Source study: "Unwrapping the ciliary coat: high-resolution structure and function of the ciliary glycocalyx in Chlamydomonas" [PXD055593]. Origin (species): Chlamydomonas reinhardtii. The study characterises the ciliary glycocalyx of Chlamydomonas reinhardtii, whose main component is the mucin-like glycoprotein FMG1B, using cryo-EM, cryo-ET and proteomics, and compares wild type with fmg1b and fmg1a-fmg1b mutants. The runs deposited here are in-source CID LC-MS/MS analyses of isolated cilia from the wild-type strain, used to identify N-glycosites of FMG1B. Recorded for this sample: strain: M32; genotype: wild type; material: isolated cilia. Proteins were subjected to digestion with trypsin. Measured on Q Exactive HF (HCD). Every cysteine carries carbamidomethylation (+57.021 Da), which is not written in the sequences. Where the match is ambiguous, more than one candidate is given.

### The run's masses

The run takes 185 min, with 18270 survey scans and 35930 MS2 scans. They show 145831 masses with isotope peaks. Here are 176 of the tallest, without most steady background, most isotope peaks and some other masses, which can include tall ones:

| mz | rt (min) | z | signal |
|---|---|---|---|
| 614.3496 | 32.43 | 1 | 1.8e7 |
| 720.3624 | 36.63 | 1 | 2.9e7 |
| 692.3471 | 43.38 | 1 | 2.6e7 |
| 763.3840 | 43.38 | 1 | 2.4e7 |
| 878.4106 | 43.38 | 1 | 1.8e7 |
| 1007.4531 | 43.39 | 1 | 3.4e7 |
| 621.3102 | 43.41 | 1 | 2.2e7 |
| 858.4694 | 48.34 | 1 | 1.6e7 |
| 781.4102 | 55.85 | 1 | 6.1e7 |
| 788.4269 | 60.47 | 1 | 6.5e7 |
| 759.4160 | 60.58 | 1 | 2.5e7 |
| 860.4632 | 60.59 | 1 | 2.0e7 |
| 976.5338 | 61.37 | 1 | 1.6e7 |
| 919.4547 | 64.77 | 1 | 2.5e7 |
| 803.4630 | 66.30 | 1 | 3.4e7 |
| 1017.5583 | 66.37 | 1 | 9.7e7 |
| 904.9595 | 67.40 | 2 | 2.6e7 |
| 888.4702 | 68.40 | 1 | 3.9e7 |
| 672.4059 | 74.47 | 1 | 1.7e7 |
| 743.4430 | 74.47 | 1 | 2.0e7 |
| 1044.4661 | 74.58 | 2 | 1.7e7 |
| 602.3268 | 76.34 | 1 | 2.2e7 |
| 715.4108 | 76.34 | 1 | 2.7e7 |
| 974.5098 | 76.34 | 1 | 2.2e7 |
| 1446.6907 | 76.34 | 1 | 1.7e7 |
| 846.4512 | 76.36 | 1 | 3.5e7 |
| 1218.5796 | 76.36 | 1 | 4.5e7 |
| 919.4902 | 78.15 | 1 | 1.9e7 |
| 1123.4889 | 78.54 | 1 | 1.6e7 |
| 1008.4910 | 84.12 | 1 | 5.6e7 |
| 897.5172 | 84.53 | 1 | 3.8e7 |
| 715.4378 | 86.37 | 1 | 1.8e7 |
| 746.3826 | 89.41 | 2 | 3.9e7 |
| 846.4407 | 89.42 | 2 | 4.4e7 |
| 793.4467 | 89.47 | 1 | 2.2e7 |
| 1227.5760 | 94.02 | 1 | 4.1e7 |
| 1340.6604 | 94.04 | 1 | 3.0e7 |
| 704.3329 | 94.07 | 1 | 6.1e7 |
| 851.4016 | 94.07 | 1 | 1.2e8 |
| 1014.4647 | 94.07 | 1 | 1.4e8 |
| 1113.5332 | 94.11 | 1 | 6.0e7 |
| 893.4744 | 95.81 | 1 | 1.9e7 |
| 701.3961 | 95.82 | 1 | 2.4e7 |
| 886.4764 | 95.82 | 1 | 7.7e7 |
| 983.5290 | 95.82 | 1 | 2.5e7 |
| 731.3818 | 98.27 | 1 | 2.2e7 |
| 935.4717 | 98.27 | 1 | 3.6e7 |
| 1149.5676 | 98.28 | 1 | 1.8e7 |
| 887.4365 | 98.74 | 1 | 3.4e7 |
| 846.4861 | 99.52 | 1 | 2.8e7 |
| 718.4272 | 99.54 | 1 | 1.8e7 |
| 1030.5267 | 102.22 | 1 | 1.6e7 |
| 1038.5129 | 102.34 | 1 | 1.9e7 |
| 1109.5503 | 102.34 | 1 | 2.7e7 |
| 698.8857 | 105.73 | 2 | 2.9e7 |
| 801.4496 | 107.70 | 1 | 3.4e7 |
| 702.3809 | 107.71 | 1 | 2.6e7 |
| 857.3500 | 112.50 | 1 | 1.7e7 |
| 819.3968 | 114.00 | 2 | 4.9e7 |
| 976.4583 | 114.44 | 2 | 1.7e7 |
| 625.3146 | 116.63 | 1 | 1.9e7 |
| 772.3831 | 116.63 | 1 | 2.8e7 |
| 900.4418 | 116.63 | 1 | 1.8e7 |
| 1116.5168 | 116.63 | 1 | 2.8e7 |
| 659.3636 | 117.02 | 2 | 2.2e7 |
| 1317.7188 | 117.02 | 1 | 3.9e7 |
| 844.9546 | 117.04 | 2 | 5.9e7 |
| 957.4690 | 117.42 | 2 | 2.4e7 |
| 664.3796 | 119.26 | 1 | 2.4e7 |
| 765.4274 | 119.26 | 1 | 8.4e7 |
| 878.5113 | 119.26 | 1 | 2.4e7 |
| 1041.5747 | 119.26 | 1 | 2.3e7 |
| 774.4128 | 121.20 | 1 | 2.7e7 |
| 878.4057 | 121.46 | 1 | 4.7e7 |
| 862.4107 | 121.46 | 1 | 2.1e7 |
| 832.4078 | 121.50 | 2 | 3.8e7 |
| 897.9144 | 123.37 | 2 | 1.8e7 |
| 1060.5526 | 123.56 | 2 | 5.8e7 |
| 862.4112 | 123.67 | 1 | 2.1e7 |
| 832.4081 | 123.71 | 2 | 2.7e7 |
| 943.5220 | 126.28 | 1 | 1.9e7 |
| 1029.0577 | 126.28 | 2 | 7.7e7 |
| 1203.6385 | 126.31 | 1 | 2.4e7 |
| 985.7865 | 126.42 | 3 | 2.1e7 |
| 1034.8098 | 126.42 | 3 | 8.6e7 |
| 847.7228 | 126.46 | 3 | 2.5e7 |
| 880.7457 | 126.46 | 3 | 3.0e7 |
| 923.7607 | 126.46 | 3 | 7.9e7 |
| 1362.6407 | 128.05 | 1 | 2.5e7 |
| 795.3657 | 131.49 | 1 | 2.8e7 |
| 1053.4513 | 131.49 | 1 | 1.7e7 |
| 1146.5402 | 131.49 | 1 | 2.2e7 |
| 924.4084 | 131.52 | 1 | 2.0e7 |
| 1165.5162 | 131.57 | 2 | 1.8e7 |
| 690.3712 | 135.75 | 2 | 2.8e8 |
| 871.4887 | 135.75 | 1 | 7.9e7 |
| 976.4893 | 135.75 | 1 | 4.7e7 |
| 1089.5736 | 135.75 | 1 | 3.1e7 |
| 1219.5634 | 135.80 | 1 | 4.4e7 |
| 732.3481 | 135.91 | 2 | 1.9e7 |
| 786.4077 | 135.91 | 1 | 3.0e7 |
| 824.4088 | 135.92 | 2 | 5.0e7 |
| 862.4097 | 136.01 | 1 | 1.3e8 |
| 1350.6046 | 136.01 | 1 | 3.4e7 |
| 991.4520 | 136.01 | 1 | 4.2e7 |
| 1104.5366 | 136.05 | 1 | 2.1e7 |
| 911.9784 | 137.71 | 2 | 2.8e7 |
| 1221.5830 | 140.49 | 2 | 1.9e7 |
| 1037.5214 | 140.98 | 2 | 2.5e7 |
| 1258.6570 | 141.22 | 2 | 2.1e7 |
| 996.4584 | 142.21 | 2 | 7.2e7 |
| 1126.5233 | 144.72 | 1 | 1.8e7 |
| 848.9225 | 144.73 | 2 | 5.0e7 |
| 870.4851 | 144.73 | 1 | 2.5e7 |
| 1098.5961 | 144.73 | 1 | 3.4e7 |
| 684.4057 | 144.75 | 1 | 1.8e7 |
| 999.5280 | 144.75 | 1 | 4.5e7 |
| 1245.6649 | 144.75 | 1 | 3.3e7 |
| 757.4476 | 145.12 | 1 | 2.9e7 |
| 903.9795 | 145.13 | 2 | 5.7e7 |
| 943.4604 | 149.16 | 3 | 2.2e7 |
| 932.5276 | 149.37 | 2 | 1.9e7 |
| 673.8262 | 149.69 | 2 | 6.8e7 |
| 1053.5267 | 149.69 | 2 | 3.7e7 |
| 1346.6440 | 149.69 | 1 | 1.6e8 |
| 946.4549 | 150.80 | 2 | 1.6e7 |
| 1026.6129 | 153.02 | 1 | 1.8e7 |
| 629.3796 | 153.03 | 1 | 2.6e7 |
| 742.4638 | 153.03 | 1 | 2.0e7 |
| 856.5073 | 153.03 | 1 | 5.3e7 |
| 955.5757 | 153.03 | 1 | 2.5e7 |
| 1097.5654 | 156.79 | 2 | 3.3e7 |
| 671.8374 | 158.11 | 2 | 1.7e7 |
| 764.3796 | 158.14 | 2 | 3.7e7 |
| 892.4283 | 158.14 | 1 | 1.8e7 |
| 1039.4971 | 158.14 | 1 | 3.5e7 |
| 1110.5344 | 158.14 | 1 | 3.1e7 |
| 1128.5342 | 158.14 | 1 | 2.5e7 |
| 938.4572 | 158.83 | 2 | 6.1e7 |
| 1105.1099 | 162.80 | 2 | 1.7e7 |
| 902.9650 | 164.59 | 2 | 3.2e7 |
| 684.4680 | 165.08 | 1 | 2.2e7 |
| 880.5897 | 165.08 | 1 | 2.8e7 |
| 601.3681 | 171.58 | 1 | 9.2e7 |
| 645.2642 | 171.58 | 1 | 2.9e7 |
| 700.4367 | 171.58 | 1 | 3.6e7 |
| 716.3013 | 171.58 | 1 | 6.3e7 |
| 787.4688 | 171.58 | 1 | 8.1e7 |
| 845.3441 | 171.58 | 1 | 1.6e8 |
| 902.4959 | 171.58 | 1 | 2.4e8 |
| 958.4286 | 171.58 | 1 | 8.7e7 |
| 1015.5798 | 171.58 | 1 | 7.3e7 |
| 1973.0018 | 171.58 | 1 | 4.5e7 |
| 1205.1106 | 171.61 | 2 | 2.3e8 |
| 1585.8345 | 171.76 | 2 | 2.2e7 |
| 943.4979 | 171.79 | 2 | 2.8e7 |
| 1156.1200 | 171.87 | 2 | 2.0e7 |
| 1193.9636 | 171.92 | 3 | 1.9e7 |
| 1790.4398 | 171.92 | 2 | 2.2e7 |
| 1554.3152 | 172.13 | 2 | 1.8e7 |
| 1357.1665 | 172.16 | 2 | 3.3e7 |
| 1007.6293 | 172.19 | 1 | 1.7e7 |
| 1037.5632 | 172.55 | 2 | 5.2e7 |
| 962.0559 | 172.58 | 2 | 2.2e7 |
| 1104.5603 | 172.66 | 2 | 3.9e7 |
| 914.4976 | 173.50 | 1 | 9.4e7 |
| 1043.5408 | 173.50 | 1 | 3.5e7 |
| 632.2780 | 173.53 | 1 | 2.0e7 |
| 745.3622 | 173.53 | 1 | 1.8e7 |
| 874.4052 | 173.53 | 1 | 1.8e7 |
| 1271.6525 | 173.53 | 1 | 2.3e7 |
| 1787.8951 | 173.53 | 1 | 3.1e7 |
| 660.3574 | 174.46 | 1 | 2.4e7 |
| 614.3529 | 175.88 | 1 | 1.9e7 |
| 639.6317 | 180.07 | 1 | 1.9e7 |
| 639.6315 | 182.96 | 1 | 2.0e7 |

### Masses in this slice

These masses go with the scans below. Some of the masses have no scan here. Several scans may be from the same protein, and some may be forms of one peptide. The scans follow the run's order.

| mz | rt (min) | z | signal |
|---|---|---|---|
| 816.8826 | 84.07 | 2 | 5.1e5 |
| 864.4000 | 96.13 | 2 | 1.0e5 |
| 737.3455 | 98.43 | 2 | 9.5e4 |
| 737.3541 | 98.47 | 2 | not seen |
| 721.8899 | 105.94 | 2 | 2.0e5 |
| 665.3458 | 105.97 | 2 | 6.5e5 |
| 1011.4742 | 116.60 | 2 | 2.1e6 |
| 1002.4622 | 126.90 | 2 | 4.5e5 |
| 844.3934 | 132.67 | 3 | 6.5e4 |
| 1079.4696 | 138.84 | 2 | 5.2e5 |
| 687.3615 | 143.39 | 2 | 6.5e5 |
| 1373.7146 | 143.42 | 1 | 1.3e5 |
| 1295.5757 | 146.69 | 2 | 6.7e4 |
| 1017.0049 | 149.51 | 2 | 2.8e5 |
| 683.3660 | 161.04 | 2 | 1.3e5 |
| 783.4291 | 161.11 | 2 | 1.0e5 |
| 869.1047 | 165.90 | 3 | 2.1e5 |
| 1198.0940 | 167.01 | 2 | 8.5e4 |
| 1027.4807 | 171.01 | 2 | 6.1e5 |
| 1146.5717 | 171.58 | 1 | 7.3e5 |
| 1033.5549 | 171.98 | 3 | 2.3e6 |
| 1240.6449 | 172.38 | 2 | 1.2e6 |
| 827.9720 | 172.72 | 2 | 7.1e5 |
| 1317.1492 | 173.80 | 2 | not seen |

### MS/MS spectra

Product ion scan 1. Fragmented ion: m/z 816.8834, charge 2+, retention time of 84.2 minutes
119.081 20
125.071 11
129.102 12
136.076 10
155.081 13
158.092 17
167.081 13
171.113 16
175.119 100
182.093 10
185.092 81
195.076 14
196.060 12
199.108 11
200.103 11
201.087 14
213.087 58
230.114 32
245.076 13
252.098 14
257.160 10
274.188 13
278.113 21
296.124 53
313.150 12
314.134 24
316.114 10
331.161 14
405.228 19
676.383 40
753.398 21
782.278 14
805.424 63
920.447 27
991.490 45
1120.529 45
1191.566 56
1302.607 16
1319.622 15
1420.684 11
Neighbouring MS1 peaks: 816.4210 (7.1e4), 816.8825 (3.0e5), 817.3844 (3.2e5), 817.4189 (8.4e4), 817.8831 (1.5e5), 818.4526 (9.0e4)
Ion assignments:
175.119	y1 +R
274.188	y2 +V
405.228	y3 +M
676.383	y6 +GTI
805.424	y7 +E
920.447	y8 +D
991.490	y9 +A
1120.529	y10 +E
1191.566	y11 +A
1319.622	y12 +Q
1420.684	y13 +T
213.087	b2 +DP
314.134	b3 +T
158.092	y1-NH3
257.160	y2-NH3
1302.607	y12-NH3
195.076	b2-H2O
296.124	b3-H2O
185.092	a2
171.113	internal PT-CO
199.108	internal PT
200.103	internal QA
201.087	internal AE
230.114	internal TQ
245.076	internal DE
316.114	internal EAD
Top hit: DPTQAEADEGTIMVR
ID confidence: confident
Source protein: AAA+ ATPase domain-containing protein (CHLRE_16g685450v5, A0A2K3CUR8)

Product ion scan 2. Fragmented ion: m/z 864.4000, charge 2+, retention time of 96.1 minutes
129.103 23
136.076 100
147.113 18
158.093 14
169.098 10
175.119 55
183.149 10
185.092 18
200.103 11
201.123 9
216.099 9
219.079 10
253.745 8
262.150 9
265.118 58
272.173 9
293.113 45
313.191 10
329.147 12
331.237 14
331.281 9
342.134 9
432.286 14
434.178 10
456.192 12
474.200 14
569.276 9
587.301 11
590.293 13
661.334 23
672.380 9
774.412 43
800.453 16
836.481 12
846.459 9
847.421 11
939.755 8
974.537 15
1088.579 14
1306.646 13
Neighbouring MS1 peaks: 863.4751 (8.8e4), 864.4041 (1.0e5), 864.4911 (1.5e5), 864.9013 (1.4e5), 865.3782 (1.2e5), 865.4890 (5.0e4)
Ion assignments:
175.119	y1 +R
262.150	y2 +S
590.293	y5 +QEA
661.334	y6 +A
774.412	y7 +L
974.537	y9 +TV
1088.579	y10 +N
1306.646	y12 +SM
293.113	b2 +YE
158.093	y1-NH3
265.118	a2
200.103	internal AQ
201.123	internal TV
216.099	internal NT
219.079	internal SM
313.191	internal LAQ
329.147	internal AQE
136.076	immonium Y
Top hit: YEESMNTVLAQEASR
ID confidence: confident
Source protein: AAA+ ATPase domain-containing protein (CHLRE_16g685450v5, A0A2K3CUR8)

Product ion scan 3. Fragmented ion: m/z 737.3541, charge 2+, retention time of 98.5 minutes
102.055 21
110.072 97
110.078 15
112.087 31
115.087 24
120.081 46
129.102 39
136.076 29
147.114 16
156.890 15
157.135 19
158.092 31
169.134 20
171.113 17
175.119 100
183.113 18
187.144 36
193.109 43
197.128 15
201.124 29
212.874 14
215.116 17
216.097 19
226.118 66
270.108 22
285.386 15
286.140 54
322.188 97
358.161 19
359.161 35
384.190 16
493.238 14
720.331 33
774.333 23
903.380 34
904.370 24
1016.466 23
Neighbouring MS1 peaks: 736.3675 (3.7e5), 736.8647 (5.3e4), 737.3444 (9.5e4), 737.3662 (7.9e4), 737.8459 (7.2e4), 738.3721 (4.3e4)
Ion assignments:
175.119	y1 +R
322.188	y2 +F
774.333	y6
903.380	y7 +E
1016.466	y8 +I
171.113	b2 +LG
286.140	b3 +D
158.092	y1-NH3
102.055	immonium E
112.087	immonium R-NH3
120.081	immonium F
136.076	immonium Y
Top hit: LGDATIEYSSDFR
ID confidence: confident
Source protein: AAA+ ATPase domain-containing protein (CHLRE_16g685450v5, A0A2K3CUR8)

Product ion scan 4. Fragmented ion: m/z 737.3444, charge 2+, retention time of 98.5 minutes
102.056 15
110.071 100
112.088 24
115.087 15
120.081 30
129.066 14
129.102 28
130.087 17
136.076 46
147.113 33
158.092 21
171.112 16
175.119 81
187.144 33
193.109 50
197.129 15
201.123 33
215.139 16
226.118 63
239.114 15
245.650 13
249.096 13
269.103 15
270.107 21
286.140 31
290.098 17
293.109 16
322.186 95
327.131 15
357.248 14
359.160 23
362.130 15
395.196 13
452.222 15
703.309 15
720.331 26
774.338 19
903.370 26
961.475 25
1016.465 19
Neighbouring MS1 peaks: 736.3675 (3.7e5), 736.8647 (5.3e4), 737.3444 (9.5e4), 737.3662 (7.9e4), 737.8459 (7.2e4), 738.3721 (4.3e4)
Same precursor as scan 3 and at about the same time. Recurring here: that scan's b2, b3, y1, y2, y6 and y8.
Ion assignments:
175.119	y1 +R
322.186	y2 +F
774.338	y6
1016.465	y8 +IE
171.112	b2 +LG
286.140	b3 +D
158.092	y1-NH3
290.098	internal SSD
102.056	immonium E
112.088	immonium R-NH3
120.081	immonium F
136.076	immonium Y
Top hit: LGDATIEYSSDFR
ID confidence: confident
Source protein: AAA+ ATPase domain-containing protein (CHLRE_16g685450v5, A0A2K3CUR8)

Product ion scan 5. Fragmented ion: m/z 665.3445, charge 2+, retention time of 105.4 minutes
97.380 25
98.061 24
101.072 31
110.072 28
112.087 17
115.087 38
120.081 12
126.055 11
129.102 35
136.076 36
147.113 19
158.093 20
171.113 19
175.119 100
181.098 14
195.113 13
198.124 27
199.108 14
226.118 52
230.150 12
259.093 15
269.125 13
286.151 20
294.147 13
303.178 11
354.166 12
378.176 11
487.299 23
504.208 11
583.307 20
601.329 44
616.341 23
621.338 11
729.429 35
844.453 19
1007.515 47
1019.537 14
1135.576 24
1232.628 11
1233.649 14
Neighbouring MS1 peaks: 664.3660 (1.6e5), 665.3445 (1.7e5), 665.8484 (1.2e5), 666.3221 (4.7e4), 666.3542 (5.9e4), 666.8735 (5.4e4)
Ion assignments:
175.119	y1 +R
303.178	y2 +Q
487.299	y4 +AI
616.341	y5 +E
729.429	y6 +I
844.453	y7 +D
1007.515	y8 +Y
1135.576	y9 +Q
1232.628	y10 +P
195.113	b2 +PP
158.093	y1-NH3
286.151	y2-NH3
198.124	internal PQ-CO
226.118	internal PQ
504.208	internal PQYD
101.072	immonium Q
112.087	immonium R-NH3
136.076	immonium Y
Top hit: PPQYDIEAIQR
ID confidence: confident
Source protein: AAA+ ATPase domain-containing protein (CHLRE_16g685450v5, A0A2K3CUR8)

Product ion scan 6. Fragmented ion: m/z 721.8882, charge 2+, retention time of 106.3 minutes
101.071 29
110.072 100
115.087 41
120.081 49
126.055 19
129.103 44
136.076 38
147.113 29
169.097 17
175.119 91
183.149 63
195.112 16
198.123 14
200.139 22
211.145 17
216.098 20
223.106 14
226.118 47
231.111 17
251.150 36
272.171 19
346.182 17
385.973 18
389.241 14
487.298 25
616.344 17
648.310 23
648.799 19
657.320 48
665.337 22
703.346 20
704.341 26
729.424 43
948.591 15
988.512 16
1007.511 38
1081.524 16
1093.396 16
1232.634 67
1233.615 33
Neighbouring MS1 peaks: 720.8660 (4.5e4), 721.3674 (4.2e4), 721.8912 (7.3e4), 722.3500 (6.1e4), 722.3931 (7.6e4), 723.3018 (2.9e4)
Relative to scan 5, this peptide measures about 113.09 Da heavier. The two peak together, so the shorter may have broken off the longer in the ion source. The peaks in common include that scan's y1, y4, y5, y6, y8 and y10.
Ion assignments:
175.119	y1 +R
487.298	y4 +AIQ
616.344	y5 +E
729.424	y6 +I
1007.511	y8 +YD
1232.634	y10 +PQ
665.337	y11++ +P
211.145	b2 +LP
183.149	a2
101.071	immonium Q
136.076	immonium Y
Top hit: LPPQYDIEAIQR
ID confidence: confident
Source protein: AAA+ ATPase domain-containing protein (CHLRE_16g685450v5, A0A2K3CUR8)

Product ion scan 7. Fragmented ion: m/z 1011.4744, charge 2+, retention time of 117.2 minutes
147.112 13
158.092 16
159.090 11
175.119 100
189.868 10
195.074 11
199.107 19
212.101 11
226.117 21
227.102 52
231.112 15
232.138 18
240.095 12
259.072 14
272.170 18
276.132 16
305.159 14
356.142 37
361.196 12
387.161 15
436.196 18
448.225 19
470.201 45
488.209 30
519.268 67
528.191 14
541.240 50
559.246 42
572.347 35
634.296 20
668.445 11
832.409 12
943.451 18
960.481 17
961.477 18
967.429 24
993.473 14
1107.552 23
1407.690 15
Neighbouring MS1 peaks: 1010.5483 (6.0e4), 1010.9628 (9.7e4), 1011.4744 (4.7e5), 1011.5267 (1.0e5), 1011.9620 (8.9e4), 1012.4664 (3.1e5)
Ion assignments:
175.119	y1 +R
361.196	y2 +W
448.225	y3 +S
519.268	y4 +A
634.296	y5 +D
960.481	y8 +QVV
1107.552	y9 +F
1407.690	y12 +GDK
158.092	y1-NH3
943.451	y8-NH3
356.142	internal PEE
528.191	internal PEEGD
159.090	immonium W
961.477	y8 isotope
Top hit: QMPEEGDKFQVVDASWR
ID confidence: confident
Source protein: AAA+ ATPase domain-containing protein (CHLRE_16g685450v5, A0A2K3CUR8)

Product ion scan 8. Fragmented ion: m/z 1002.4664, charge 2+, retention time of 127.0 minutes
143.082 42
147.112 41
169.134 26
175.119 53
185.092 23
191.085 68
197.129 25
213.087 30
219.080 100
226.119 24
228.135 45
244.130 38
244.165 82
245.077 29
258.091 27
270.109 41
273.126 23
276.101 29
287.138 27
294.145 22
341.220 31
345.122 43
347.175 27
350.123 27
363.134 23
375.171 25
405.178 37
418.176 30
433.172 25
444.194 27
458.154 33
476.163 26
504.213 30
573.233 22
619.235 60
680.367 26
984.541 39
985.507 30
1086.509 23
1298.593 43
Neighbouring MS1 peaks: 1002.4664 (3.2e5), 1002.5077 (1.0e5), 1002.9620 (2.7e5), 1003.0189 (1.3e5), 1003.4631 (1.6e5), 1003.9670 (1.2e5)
Ion assignments:
147.112	y1 +K
244.165	y2 +P
680.367	y6
1086.509	y10
1298.593	y12 +PD
219.080	b2 +SM
350.123	b3 +M
476.163	b5-H2O
191.085	a2
226.119	internal SGV-H2O
244.130	internal SGV
258.091	internal MSG-H2O
270.109	internal PDG
276.101	internal MSG
375.171	internal MSGV
433.172	internal PDGY
504.213	internal PDGYA
619.235	internal PDGYAD
Top hit: SMMSGVIPDGYADYTTAPK
ID confidence: fairly confident
Source protein: AAA+ ATPase domain-containing protein (CHLRE_16g685450v5, A0A2K3CUR8)

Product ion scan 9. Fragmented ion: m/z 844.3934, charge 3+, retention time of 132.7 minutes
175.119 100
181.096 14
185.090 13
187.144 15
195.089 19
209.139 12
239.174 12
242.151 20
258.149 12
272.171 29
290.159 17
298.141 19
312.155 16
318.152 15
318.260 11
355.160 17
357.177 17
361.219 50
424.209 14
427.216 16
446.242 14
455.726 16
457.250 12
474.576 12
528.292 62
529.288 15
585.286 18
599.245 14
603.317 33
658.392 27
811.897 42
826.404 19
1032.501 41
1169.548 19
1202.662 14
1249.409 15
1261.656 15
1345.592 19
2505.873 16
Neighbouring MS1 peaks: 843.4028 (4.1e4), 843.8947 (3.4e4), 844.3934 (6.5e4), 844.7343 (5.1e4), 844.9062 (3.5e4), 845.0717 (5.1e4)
Ion assignments:
175.119	y1 +R
457.250	y4 +GPQ
528.292	y5 +A
1345.592	y12
298.141	b3 +PAE
355.160	b4 +G
427.216	b8++
455.726	b9++ +G
357.177	internal AEGV
Top hit: PAEGVYVHGLYLEGCGWDAGPQR
ID confidence: fairly confident
Source protein: AAA+ ATPase domain-containing protein (CHLRE_16g685450v5, A0A2K3CUR8)

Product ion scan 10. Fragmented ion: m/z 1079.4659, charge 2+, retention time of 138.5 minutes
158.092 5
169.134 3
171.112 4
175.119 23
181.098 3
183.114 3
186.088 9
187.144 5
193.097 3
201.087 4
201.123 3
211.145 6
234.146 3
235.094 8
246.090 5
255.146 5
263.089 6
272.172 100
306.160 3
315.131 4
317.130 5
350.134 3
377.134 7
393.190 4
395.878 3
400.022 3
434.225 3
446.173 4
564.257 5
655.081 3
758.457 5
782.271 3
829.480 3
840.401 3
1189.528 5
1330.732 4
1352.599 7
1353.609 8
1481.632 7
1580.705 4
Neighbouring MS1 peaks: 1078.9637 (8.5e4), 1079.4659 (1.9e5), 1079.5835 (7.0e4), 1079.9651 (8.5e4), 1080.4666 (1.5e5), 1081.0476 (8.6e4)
Ion assignments:
175.119	y1 +R
306.160	y2 +M
393.190	y3 +S
564.257	y5 +GN
840.401	y7 +YL
1189.528	y10 +GYE
1352.599	y11 +Y
1481.632	y12 +E
1580.705	y13 +V
263.089	b2 +MM
377.134	b3 +N
158.092	y1-NH3
235.094	a2
315.131	internal NAE
317.130	internal MNA
350.134	internal EYG
446.173	internal MNAE
1353.609	y11 isotope
Top hit: MMNAEVEYGYEYLGNSMR with an M+1 precursor
ID confidence: confident
Source protein: AAA+ ATPase domain-containing protein (CHLRE_16g685450v5, A0A2K3CUR8)

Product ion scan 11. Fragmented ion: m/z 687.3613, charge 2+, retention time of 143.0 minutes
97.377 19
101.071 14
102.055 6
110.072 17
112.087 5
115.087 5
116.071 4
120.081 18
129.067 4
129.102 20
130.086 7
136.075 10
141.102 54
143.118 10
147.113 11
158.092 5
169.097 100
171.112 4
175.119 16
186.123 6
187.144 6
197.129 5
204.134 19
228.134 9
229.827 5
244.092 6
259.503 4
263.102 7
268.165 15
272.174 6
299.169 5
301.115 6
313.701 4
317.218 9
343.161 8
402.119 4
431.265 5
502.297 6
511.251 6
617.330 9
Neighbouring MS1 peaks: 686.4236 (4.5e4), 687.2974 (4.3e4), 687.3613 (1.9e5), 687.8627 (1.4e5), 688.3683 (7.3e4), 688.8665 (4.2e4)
Ion assignments:
147.113	y1 +K
204.134	y2 +G
317.218	y3 +L
431.265	y4 +N
502.297	y5 +A
617.330	y6 +D
169.097	b2 +PA
268.165	b3 +V
511.251	b5 +QD
129.102	y1-H2O
130.086	y1-NH3
186.123	y2-H2O
141.102	a2
143.118	internal AV-CO
171.112	internal AV
228.134	internal VQ
244.092	internal QD
263.102	internal DF
299.169	internal AVQ
301.115	internal DAN
343.161	internal VQD
101.071	immonium Q
120.081	immonium F
Top hit: PAVQDFVDANLGK
ID confidence: confident
Source protein: AAA+ ATPase domain-containing protein (CHLRE_16g685450v5, A0A2K3CUR8)

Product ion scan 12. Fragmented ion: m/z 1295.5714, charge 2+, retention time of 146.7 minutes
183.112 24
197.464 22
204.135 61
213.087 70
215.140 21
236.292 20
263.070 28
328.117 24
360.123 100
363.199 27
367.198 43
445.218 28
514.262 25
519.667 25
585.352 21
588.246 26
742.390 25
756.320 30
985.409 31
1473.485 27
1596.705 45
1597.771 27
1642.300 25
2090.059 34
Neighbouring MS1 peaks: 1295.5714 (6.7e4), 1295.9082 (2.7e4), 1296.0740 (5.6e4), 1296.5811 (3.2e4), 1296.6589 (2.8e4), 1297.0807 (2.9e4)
Ion assignments:
204.135	y2 +GK
367.198	y3 +Y
514.262	y4 +F
742.390	y6 +VE
Top hit: DAGYDPDM[Oxidation]IPGINSGDDVVEFYGK
ID confidence: tentative
Source protein: AAA+ ATPase domain-containing protein (CHLRE_16g685450v5, A0A2K3CUR8), if the peptide is right

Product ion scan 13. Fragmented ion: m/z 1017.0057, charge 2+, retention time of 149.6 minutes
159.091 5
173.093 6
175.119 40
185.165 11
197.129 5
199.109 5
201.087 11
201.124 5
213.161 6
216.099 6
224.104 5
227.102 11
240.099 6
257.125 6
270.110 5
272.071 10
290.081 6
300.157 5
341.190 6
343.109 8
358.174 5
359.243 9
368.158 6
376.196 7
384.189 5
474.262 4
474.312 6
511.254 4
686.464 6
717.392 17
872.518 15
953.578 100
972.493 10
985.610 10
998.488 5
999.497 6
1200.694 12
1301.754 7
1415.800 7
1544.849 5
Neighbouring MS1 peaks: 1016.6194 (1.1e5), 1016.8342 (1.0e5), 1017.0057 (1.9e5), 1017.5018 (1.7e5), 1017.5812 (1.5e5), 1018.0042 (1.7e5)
Ion assignments:
175.119	y1 +R
474.312	y4 +SLV
686.464	y6 +IV
872.518	y8 +GE
985.610	y9 +L
1200.694	y11 +SQ
1301.754	y12 +T
1415.800	y13 +N
290.081	b2 +EC
272.071	b2-H2O
343.109	b3-H2O
300.157	internal LGE
Top hit: ECAEQNTSQLGEIVSLVR
ID confidence: confident
Source protein: AAA+ ATPase domain-containing protein (CHLRE_16g685450v5, A0A2K3CUR8)

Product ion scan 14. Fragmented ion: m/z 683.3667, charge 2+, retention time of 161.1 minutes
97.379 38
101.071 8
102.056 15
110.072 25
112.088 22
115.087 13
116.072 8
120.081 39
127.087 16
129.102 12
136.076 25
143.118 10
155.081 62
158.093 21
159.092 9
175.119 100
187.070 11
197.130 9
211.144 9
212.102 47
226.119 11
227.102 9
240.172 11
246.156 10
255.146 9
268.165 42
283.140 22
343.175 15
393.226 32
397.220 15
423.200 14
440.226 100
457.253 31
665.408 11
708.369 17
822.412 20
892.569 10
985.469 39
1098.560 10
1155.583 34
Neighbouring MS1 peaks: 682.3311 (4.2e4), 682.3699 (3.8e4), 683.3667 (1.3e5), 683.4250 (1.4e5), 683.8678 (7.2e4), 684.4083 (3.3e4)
Ion assignments:
175.119	y1 +R
393.226	y3 +AF
708.369	y6 +SLD
822.412	y7 +N
985.469	y8 +Y
1098.560	y9 +L
1155.583	y10 +G
211.144	b2 +LP
268.165	b3 +G
158.093	y1-NH3
240.172	a3
127.087	internal PG-CO
155.081	internal PG
187.070	internal DA
112.088	immonium R-NH3
120.081	immonium F
136.076	immonium Y
Top hit: LPGLYNSLDAFR
ID confidence: confident
Source protein: AAA+ ATPase domain-containing protein (CHLRE_16g685450v5, A0A2K3CUR8)

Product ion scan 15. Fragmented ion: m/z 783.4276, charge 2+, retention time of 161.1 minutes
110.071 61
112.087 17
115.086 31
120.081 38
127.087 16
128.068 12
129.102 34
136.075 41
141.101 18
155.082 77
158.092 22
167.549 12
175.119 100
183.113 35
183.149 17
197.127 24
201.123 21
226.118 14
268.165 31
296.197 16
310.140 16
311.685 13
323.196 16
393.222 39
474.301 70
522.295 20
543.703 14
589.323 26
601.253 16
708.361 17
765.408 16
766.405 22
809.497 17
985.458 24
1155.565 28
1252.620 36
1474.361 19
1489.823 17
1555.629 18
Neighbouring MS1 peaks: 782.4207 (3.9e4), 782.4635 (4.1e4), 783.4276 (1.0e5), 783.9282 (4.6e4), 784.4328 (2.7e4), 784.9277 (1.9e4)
Against scan 14, the neutral mass is about 200.12 Da heavier. Recurring here: that scan's y1, y3, y6, y8 and y10.
Ion assignments:
175.119	y1 +R
393.222	y3 +AF
708.361	y6 +SLD
985.458	y8 +YN
1155.565	y10 +GL
1252.620	y11 +P
201.123	b2 +VT
158.092	y1-NH3
183.113	b2-H2O
296.197	b3-H2O
268.165	internal LPG
112.087	immonium R-NH3
120.081	immonium F
136.075	immonium Y
Top hit: VTLPGLYNSLDAFR
ID confidence: confident
Source protein: AAA+ ATPase domain-containing protein (CHLRE_16g685450v5, A0A2K3CUR8)

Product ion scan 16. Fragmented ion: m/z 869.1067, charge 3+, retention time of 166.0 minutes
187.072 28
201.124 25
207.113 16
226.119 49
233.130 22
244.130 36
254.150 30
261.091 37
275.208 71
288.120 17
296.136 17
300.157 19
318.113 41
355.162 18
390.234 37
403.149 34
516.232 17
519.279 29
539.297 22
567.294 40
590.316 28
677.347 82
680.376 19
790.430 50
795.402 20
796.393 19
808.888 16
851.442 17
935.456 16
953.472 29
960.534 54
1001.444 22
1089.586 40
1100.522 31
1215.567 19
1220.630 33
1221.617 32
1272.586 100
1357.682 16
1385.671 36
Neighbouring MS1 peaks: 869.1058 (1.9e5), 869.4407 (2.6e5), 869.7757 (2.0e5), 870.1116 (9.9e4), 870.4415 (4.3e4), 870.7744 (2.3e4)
Ion assignments:
275.208	y2 +KK
390.234	y3 +D
519.279	y4 +E
590.316	y5 +A
677.347	y6 +S
790.430	y7 +L
960.534	y9 +GL
1089.586	y10 +E
1220.630	y11 +M
567.294	b6
680.376	b7 +L
795.402	b8 +D
953.472	b10 +TG
1100.522	b11 +F
1215.567	b12 +D
1272.586	b13 +G
1385.671	b14 +L
254.150	b3-H2O
935.456	b10-H2O
539.297	a6
1357.682	a14
187.072	internal EG
201.124	internal TV
244.130	internal DK
261.091	internal ME
288.120	internal SAE
296.136	internal SAH
300.157	internal EGL
318.113	internal MEG
403.149	internal SAED
Top hit: ATVSAHLDTGFDGLMEGLLSAEDKK
ID confidence: confident
Source protein: AAA+ ATPase domain-containing protein (CHLRE_16g685450v5, A0A2K3CUR8)

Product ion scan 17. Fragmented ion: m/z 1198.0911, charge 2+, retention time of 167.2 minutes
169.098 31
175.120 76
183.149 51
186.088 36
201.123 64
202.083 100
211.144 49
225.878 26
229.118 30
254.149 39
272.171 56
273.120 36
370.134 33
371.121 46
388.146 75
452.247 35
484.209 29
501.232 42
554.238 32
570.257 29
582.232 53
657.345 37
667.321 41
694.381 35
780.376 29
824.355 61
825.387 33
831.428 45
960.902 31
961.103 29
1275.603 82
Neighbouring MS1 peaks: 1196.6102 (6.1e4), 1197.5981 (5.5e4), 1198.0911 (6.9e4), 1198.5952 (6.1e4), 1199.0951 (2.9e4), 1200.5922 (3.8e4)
Ion assignments:
452.247	y4
694.381	y6 +LE
831.428	y7 +H
1275.603	y11
202.083	b2 +SN
273.120	b3 +A
388.146	b4 +D
501.232	b5 +L
370.134	b4-H2O
371.121	b4-NH3
484.209	b5-NH3
183.149	internal LP-CO
186.088	internal NA
201.123	internal SI
211.144	internal LP
229.118	internal DL
582.232	internal PSMEH
Top hit: SNADLFSIGTLPSMEHLEFGTK with an M+1 precursor
ID confidence: fairly confident
Source protein: AAA+ ATPase domain-containing protein (CHLRE_16g685450v5, A0A2K3CUR8)

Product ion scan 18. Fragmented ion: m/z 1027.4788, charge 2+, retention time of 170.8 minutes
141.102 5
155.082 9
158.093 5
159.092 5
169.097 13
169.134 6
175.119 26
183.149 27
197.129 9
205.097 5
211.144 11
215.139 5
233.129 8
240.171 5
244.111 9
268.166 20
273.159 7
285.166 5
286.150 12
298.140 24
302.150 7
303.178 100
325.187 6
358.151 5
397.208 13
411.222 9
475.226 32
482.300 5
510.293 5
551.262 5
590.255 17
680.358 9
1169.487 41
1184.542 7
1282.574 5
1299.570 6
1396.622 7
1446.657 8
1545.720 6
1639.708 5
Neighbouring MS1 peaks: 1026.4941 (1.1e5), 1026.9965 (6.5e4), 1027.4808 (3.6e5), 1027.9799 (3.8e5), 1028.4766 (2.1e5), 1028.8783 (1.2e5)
Ion assignments:
175.119	y1 +R
303.178	y2 +Q
475.226	y4 +GD
590.255	y5 +D
1169.487	y10
1282.574	y11 +I
1396.622	y12 +N
1639.708	y14 +GW
205.097	b2 +FG
302.150	b3 +P
158.093	y1-NH3
285.166	y2-H2O
286.150	y2-NH3
155.082	internal GP
183.149	internal PL-CO
211.144	internal PL
244.111	internal GW
268.166	internal GPL
325.187	internal NIP
358.151	internal GWN
159.092	immonium W
Top hit: FGPLGWNIPYGFDDGDQR
ID confidence: confident
Source protein: AAA+ ATPase domain-containing protein (CHLRE_16g685450v5, A0A2K3CUR8)

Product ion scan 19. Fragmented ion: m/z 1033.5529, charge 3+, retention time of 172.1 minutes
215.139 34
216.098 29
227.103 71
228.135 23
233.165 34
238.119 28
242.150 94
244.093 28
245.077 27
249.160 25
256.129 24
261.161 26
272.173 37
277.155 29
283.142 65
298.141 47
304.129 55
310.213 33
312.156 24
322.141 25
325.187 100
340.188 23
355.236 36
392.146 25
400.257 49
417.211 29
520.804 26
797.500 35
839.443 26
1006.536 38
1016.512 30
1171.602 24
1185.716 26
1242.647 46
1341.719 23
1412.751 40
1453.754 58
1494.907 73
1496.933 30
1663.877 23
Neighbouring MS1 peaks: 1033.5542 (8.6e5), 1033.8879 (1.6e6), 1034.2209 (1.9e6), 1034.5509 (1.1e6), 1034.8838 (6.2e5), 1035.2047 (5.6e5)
Ion assignments:
839.443	y8
1453.754	y14
1663.877	y16 +PL
322.141	b3 +ASY
304.129	b3-H2O
417.211	b4-H2O
Top hit: ASYLAYIDTLPINPLPEAFGLHANADIAK
ID confidence: tentative
Source protein: AAA+ ATPase domain-containing protein (CHLRE_16g685450v5, A0A2K3CUR8), if the peptide is right

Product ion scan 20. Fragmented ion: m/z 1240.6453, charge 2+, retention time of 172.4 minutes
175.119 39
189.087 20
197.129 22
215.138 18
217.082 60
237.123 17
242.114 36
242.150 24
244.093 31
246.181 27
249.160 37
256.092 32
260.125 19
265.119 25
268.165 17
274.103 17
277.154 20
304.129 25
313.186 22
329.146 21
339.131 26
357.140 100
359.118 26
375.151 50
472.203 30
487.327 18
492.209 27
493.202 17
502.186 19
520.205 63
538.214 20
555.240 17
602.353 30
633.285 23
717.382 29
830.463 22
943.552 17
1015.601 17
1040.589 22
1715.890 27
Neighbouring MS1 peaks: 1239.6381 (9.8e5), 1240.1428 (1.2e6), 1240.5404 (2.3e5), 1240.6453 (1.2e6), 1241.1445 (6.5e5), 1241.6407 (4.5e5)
Ion assignments:
246.181	y2 +VK
487.327	y4 +QI
602.353	y5 +D
717.382	y6 +D
830.463	y7 +L
943.552	y8 +L
217.082	b2 +DT
274.103	b3 +G
375.151	b4 +T
538.214	b5 +Y
256.092	b3-H2O
357.140	b4-H2O
520.205	b5-H2O
633.285	b6-H2O
189.087	a2
237.123	internal TY-CO
242.114	internal TGT-H2O
242.150	internal IQ
244.093	internal DQ
249.160	internal YI-CO
260.125	internal TGT
265.119	internal TY
277.154	internal YI
313.186	internal IQA
359.118	internal DDQ
472.203	internal LDDQ
Top hit: DTGTYILGGTDEIQALLDDQIVK with an M+2 precursor
ID confidence: leaning
Could also be: DTGTYILGGTDEIQ[Deamidated]ALLDDQIVK with an M+1 precursor (doubtful)
Source protein: AAA+ ATPase domain-containing protein (CHLRE_16g685450v5, A0A2K3CUR8)

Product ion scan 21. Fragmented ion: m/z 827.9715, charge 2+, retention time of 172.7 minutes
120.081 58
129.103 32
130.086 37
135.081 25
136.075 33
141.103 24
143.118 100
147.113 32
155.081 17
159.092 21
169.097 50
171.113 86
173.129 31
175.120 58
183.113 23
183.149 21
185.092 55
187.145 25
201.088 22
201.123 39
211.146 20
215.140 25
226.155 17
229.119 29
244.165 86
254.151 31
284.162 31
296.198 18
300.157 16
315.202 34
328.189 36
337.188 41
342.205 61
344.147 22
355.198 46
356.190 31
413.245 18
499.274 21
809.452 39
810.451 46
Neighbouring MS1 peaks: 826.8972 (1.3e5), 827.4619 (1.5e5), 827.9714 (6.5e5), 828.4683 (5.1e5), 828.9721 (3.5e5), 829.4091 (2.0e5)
Ion assignments:
147.113	y1 +K
244.165	y2 +P
315.202	y3 +A
171.113	b2 +AV
129.103	y1-H2O
130.086	y1-NH3
226.155	y2-H2O
254.151	b3-H2O
355.198	b4-H2O
143.118	a2
328.189	internal DVL
342.205	internal LDL
344.147	internal VED
Top hit: AVTTVEDVLDLLAAPK
ID confidence: fairly confident
Source protein: AAA+ ATPase domain-containing protein (CHLRE_16g685450v5, A0A2K3CUR8)

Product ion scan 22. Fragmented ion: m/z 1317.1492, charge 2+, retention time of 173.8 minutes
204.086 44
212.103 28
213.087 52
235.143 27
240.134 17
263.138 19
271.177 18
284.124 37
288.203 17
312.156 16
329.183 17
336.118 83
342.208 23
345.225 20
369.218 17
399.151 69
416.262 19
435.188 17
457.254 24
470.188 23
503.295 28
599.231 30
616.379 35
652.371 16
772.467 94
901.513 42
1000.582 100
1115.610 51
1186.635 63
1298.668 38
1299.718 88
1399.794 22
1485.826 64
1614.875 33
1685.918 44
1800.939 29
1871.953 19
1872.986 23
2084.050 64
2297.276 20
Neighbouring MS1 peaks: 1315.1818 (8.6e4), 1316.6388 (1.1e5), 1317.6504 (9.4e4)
Ion assignments:
288.203	y2 +LR
416.262	y3 +Q
503.295	y4 +S
616.379	y5 +L
772.467	y7 +GV
901.513	y8 +E
1000.582	y9 +V
1115.610	y10 +D
1186.635	y11 +A
1299.718	y12 +L
1485.826	y14 +SV
1614.875	y15 +E
1685.918	y16 +A
1800.939	y17 +D
1871.953	y18 +A
2084.050	y20 +PD
336.118	b3 +GDY
435.188	b4 +V
271.177	y2-NH3
212.103	internal NP
213.087	internal PD
235.143	internal YV-CO
263.138	internal YV
284.124	internal PDA
329.183	internal LSQ
399.151	internal PDAD
470.188	internal PDADA
599.231	internal PDADAE
Top hit: GDYVNPDADAESVLADVEGVLSQLR with an M+1 precursor
ID confidence: fairly confident
Could also be: GDYVN[Deamidated]PDADAESVLADVEGVLSQLR (doubtful)
Source protein: AAA+ ATPase domain-containing protein (CHLRE_16g685450v5, A0A2K3CUR8)

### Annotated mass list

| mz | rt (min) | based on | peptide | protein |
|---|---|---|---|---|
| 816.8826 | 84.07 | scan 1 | DPTQAEADEGTIMVR | AAA+ ATPase domain-containing protein (A0A2K3CUR8) |
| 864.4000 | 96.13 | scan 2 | YEESMNTVLAQEASR | AAA+ ATPase domain-containing protein (A0A2K3CUR8) |
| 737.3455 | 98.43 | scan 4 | LGDATIEYSSDFR | AAA+ ATPase domain-containing protein (A0A2K3CUR8) |
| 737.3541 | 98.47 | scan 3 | LGDATIEYSSDFR | AAA+ ATPase domain-containing protein (A0A2K3CUR8) |
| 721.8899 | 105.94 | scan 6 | LPPQYDIEAIQR | AAA+ ATPase domain-containing protein (A0A2K3CUR8) |
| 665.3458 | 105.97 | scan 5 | PPQYDIEAIQR | AAA+ ATPase domain-containing protein (A0A2K3CUR8) |
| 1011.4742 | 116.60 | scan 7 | QMPEEGDKFQVVDASWR | AAA+ ATPase domain-containing protein (A0A2K3CUR8) |
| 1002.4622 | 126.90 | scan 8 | SMMSGVIPDGYADYTTAPK | AAA+ ATPase domain-containing protein (A0A2K3CUR8) |
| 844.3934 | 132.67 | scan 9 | PAEGVYVHGLYLEGCGWDAGPQR | AAA+ ATPase domain-containing protein (A0A2K3CUR8) |
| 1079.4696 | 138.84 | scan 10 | MMNAEVEYGYEYLGNSMR with an M+1 precursor | AAA+ ATPase domain-containing protein (A0A2K3CUR8) |
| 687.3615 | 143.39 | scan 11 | PAVQDFVDANLGK | AAA+ ATPase domain-containing protein (A0A2K3CUR8) |
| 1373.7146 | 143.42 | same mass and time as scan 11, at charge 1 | PAVQDFVDANLGK | AAA+ ATPase domain-containing protein (A0A2K3CUR8) |
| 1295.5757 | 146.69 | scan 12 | DAGYDPDM[Oxidation]IPGINSGDDVVEFYGK (uncertain) | AAA+ ATPase domain-containing protein (A0A2K3CUR8), if the peptide is right |
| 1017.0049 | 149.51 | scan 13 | ECAEQNTSQLGEIVSLVR | AAA+ ATPase domain-containing protein (A0A2K3CUR8) |
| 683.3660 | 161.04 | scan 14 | LPGLYNSLDAFR | AAA+ ATPase domain-containing protein (A0A2K3CUR8) |
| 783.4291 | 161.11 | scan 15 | VTLPGLYNSLDAFR | AAA+ ATPase domain-containing protein (A0A2K3CUR8) |
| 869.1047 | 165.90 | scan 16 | ATVSAHLDTGFDGLMEGLLSAEDKK | AAA+ ATPase domain-containing protein (A0A2K3CUR8) |
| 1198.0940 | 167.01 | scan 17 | SNADLFSIGTLPSMEHLEFGTK with an M+1 precursor | AAA+ ATPase domain-containing protein (A0A2K3CUR8) |
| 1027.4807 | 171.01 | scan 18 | FGPLGWNIPYGFDDGDQR | AAA+ ATPase domain-containing protein (A0A2K3CUR8) |
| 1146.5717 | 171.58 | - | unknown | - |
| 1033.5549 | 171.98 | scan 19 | ASYLAYIDTLPINPLPEAFGLHANADIAK (uncertain) | AAA+ ATPase domain-containing protein (A0A2K3CUR8), if the peptide is right |
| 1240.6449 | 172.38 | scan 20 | DTGTYILGGTDEIQALLDDQIVK with an M+2 precursor (uncertain) | AAA+ ATPase domain-containing protein (A0A2K3CUR8) |
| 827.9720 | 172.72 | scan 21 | AVTTVEDVLDLLAAPK | AAA+ ATPase domain-containing protein (A0A2K3CUR8) |
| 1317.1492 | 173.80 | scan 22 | GDYVNPDADAESVLADVEGVLSQLR with an M+1 precursor | AAA+ ATPase domain-containing protein (A0A2K3CUR8) |

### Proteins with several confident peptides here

- Scans 1, 2, 3, 4, 5, 6, 7, 8, 9, 10, 11, 13, 14, 15, 16, 17, 18, 20, 21 and 22: 19 peptides of AAA+ ATPase domain-containing protein (CHLRE_16g685450v5, A0A2K3CUR8). These scans cover residues 56-77, 436-451, 770-794, 996-1018, 1074-1090, 1282-1299, 1354-1386, 2030-2048, 2406-2430, 3239-3251, 3540-3553, 3568-3580, 3768-3785, 3943-3954, 3960-3974 and 4104-4126 of its 4209 residues. Scans 12 and 19 may belong here too.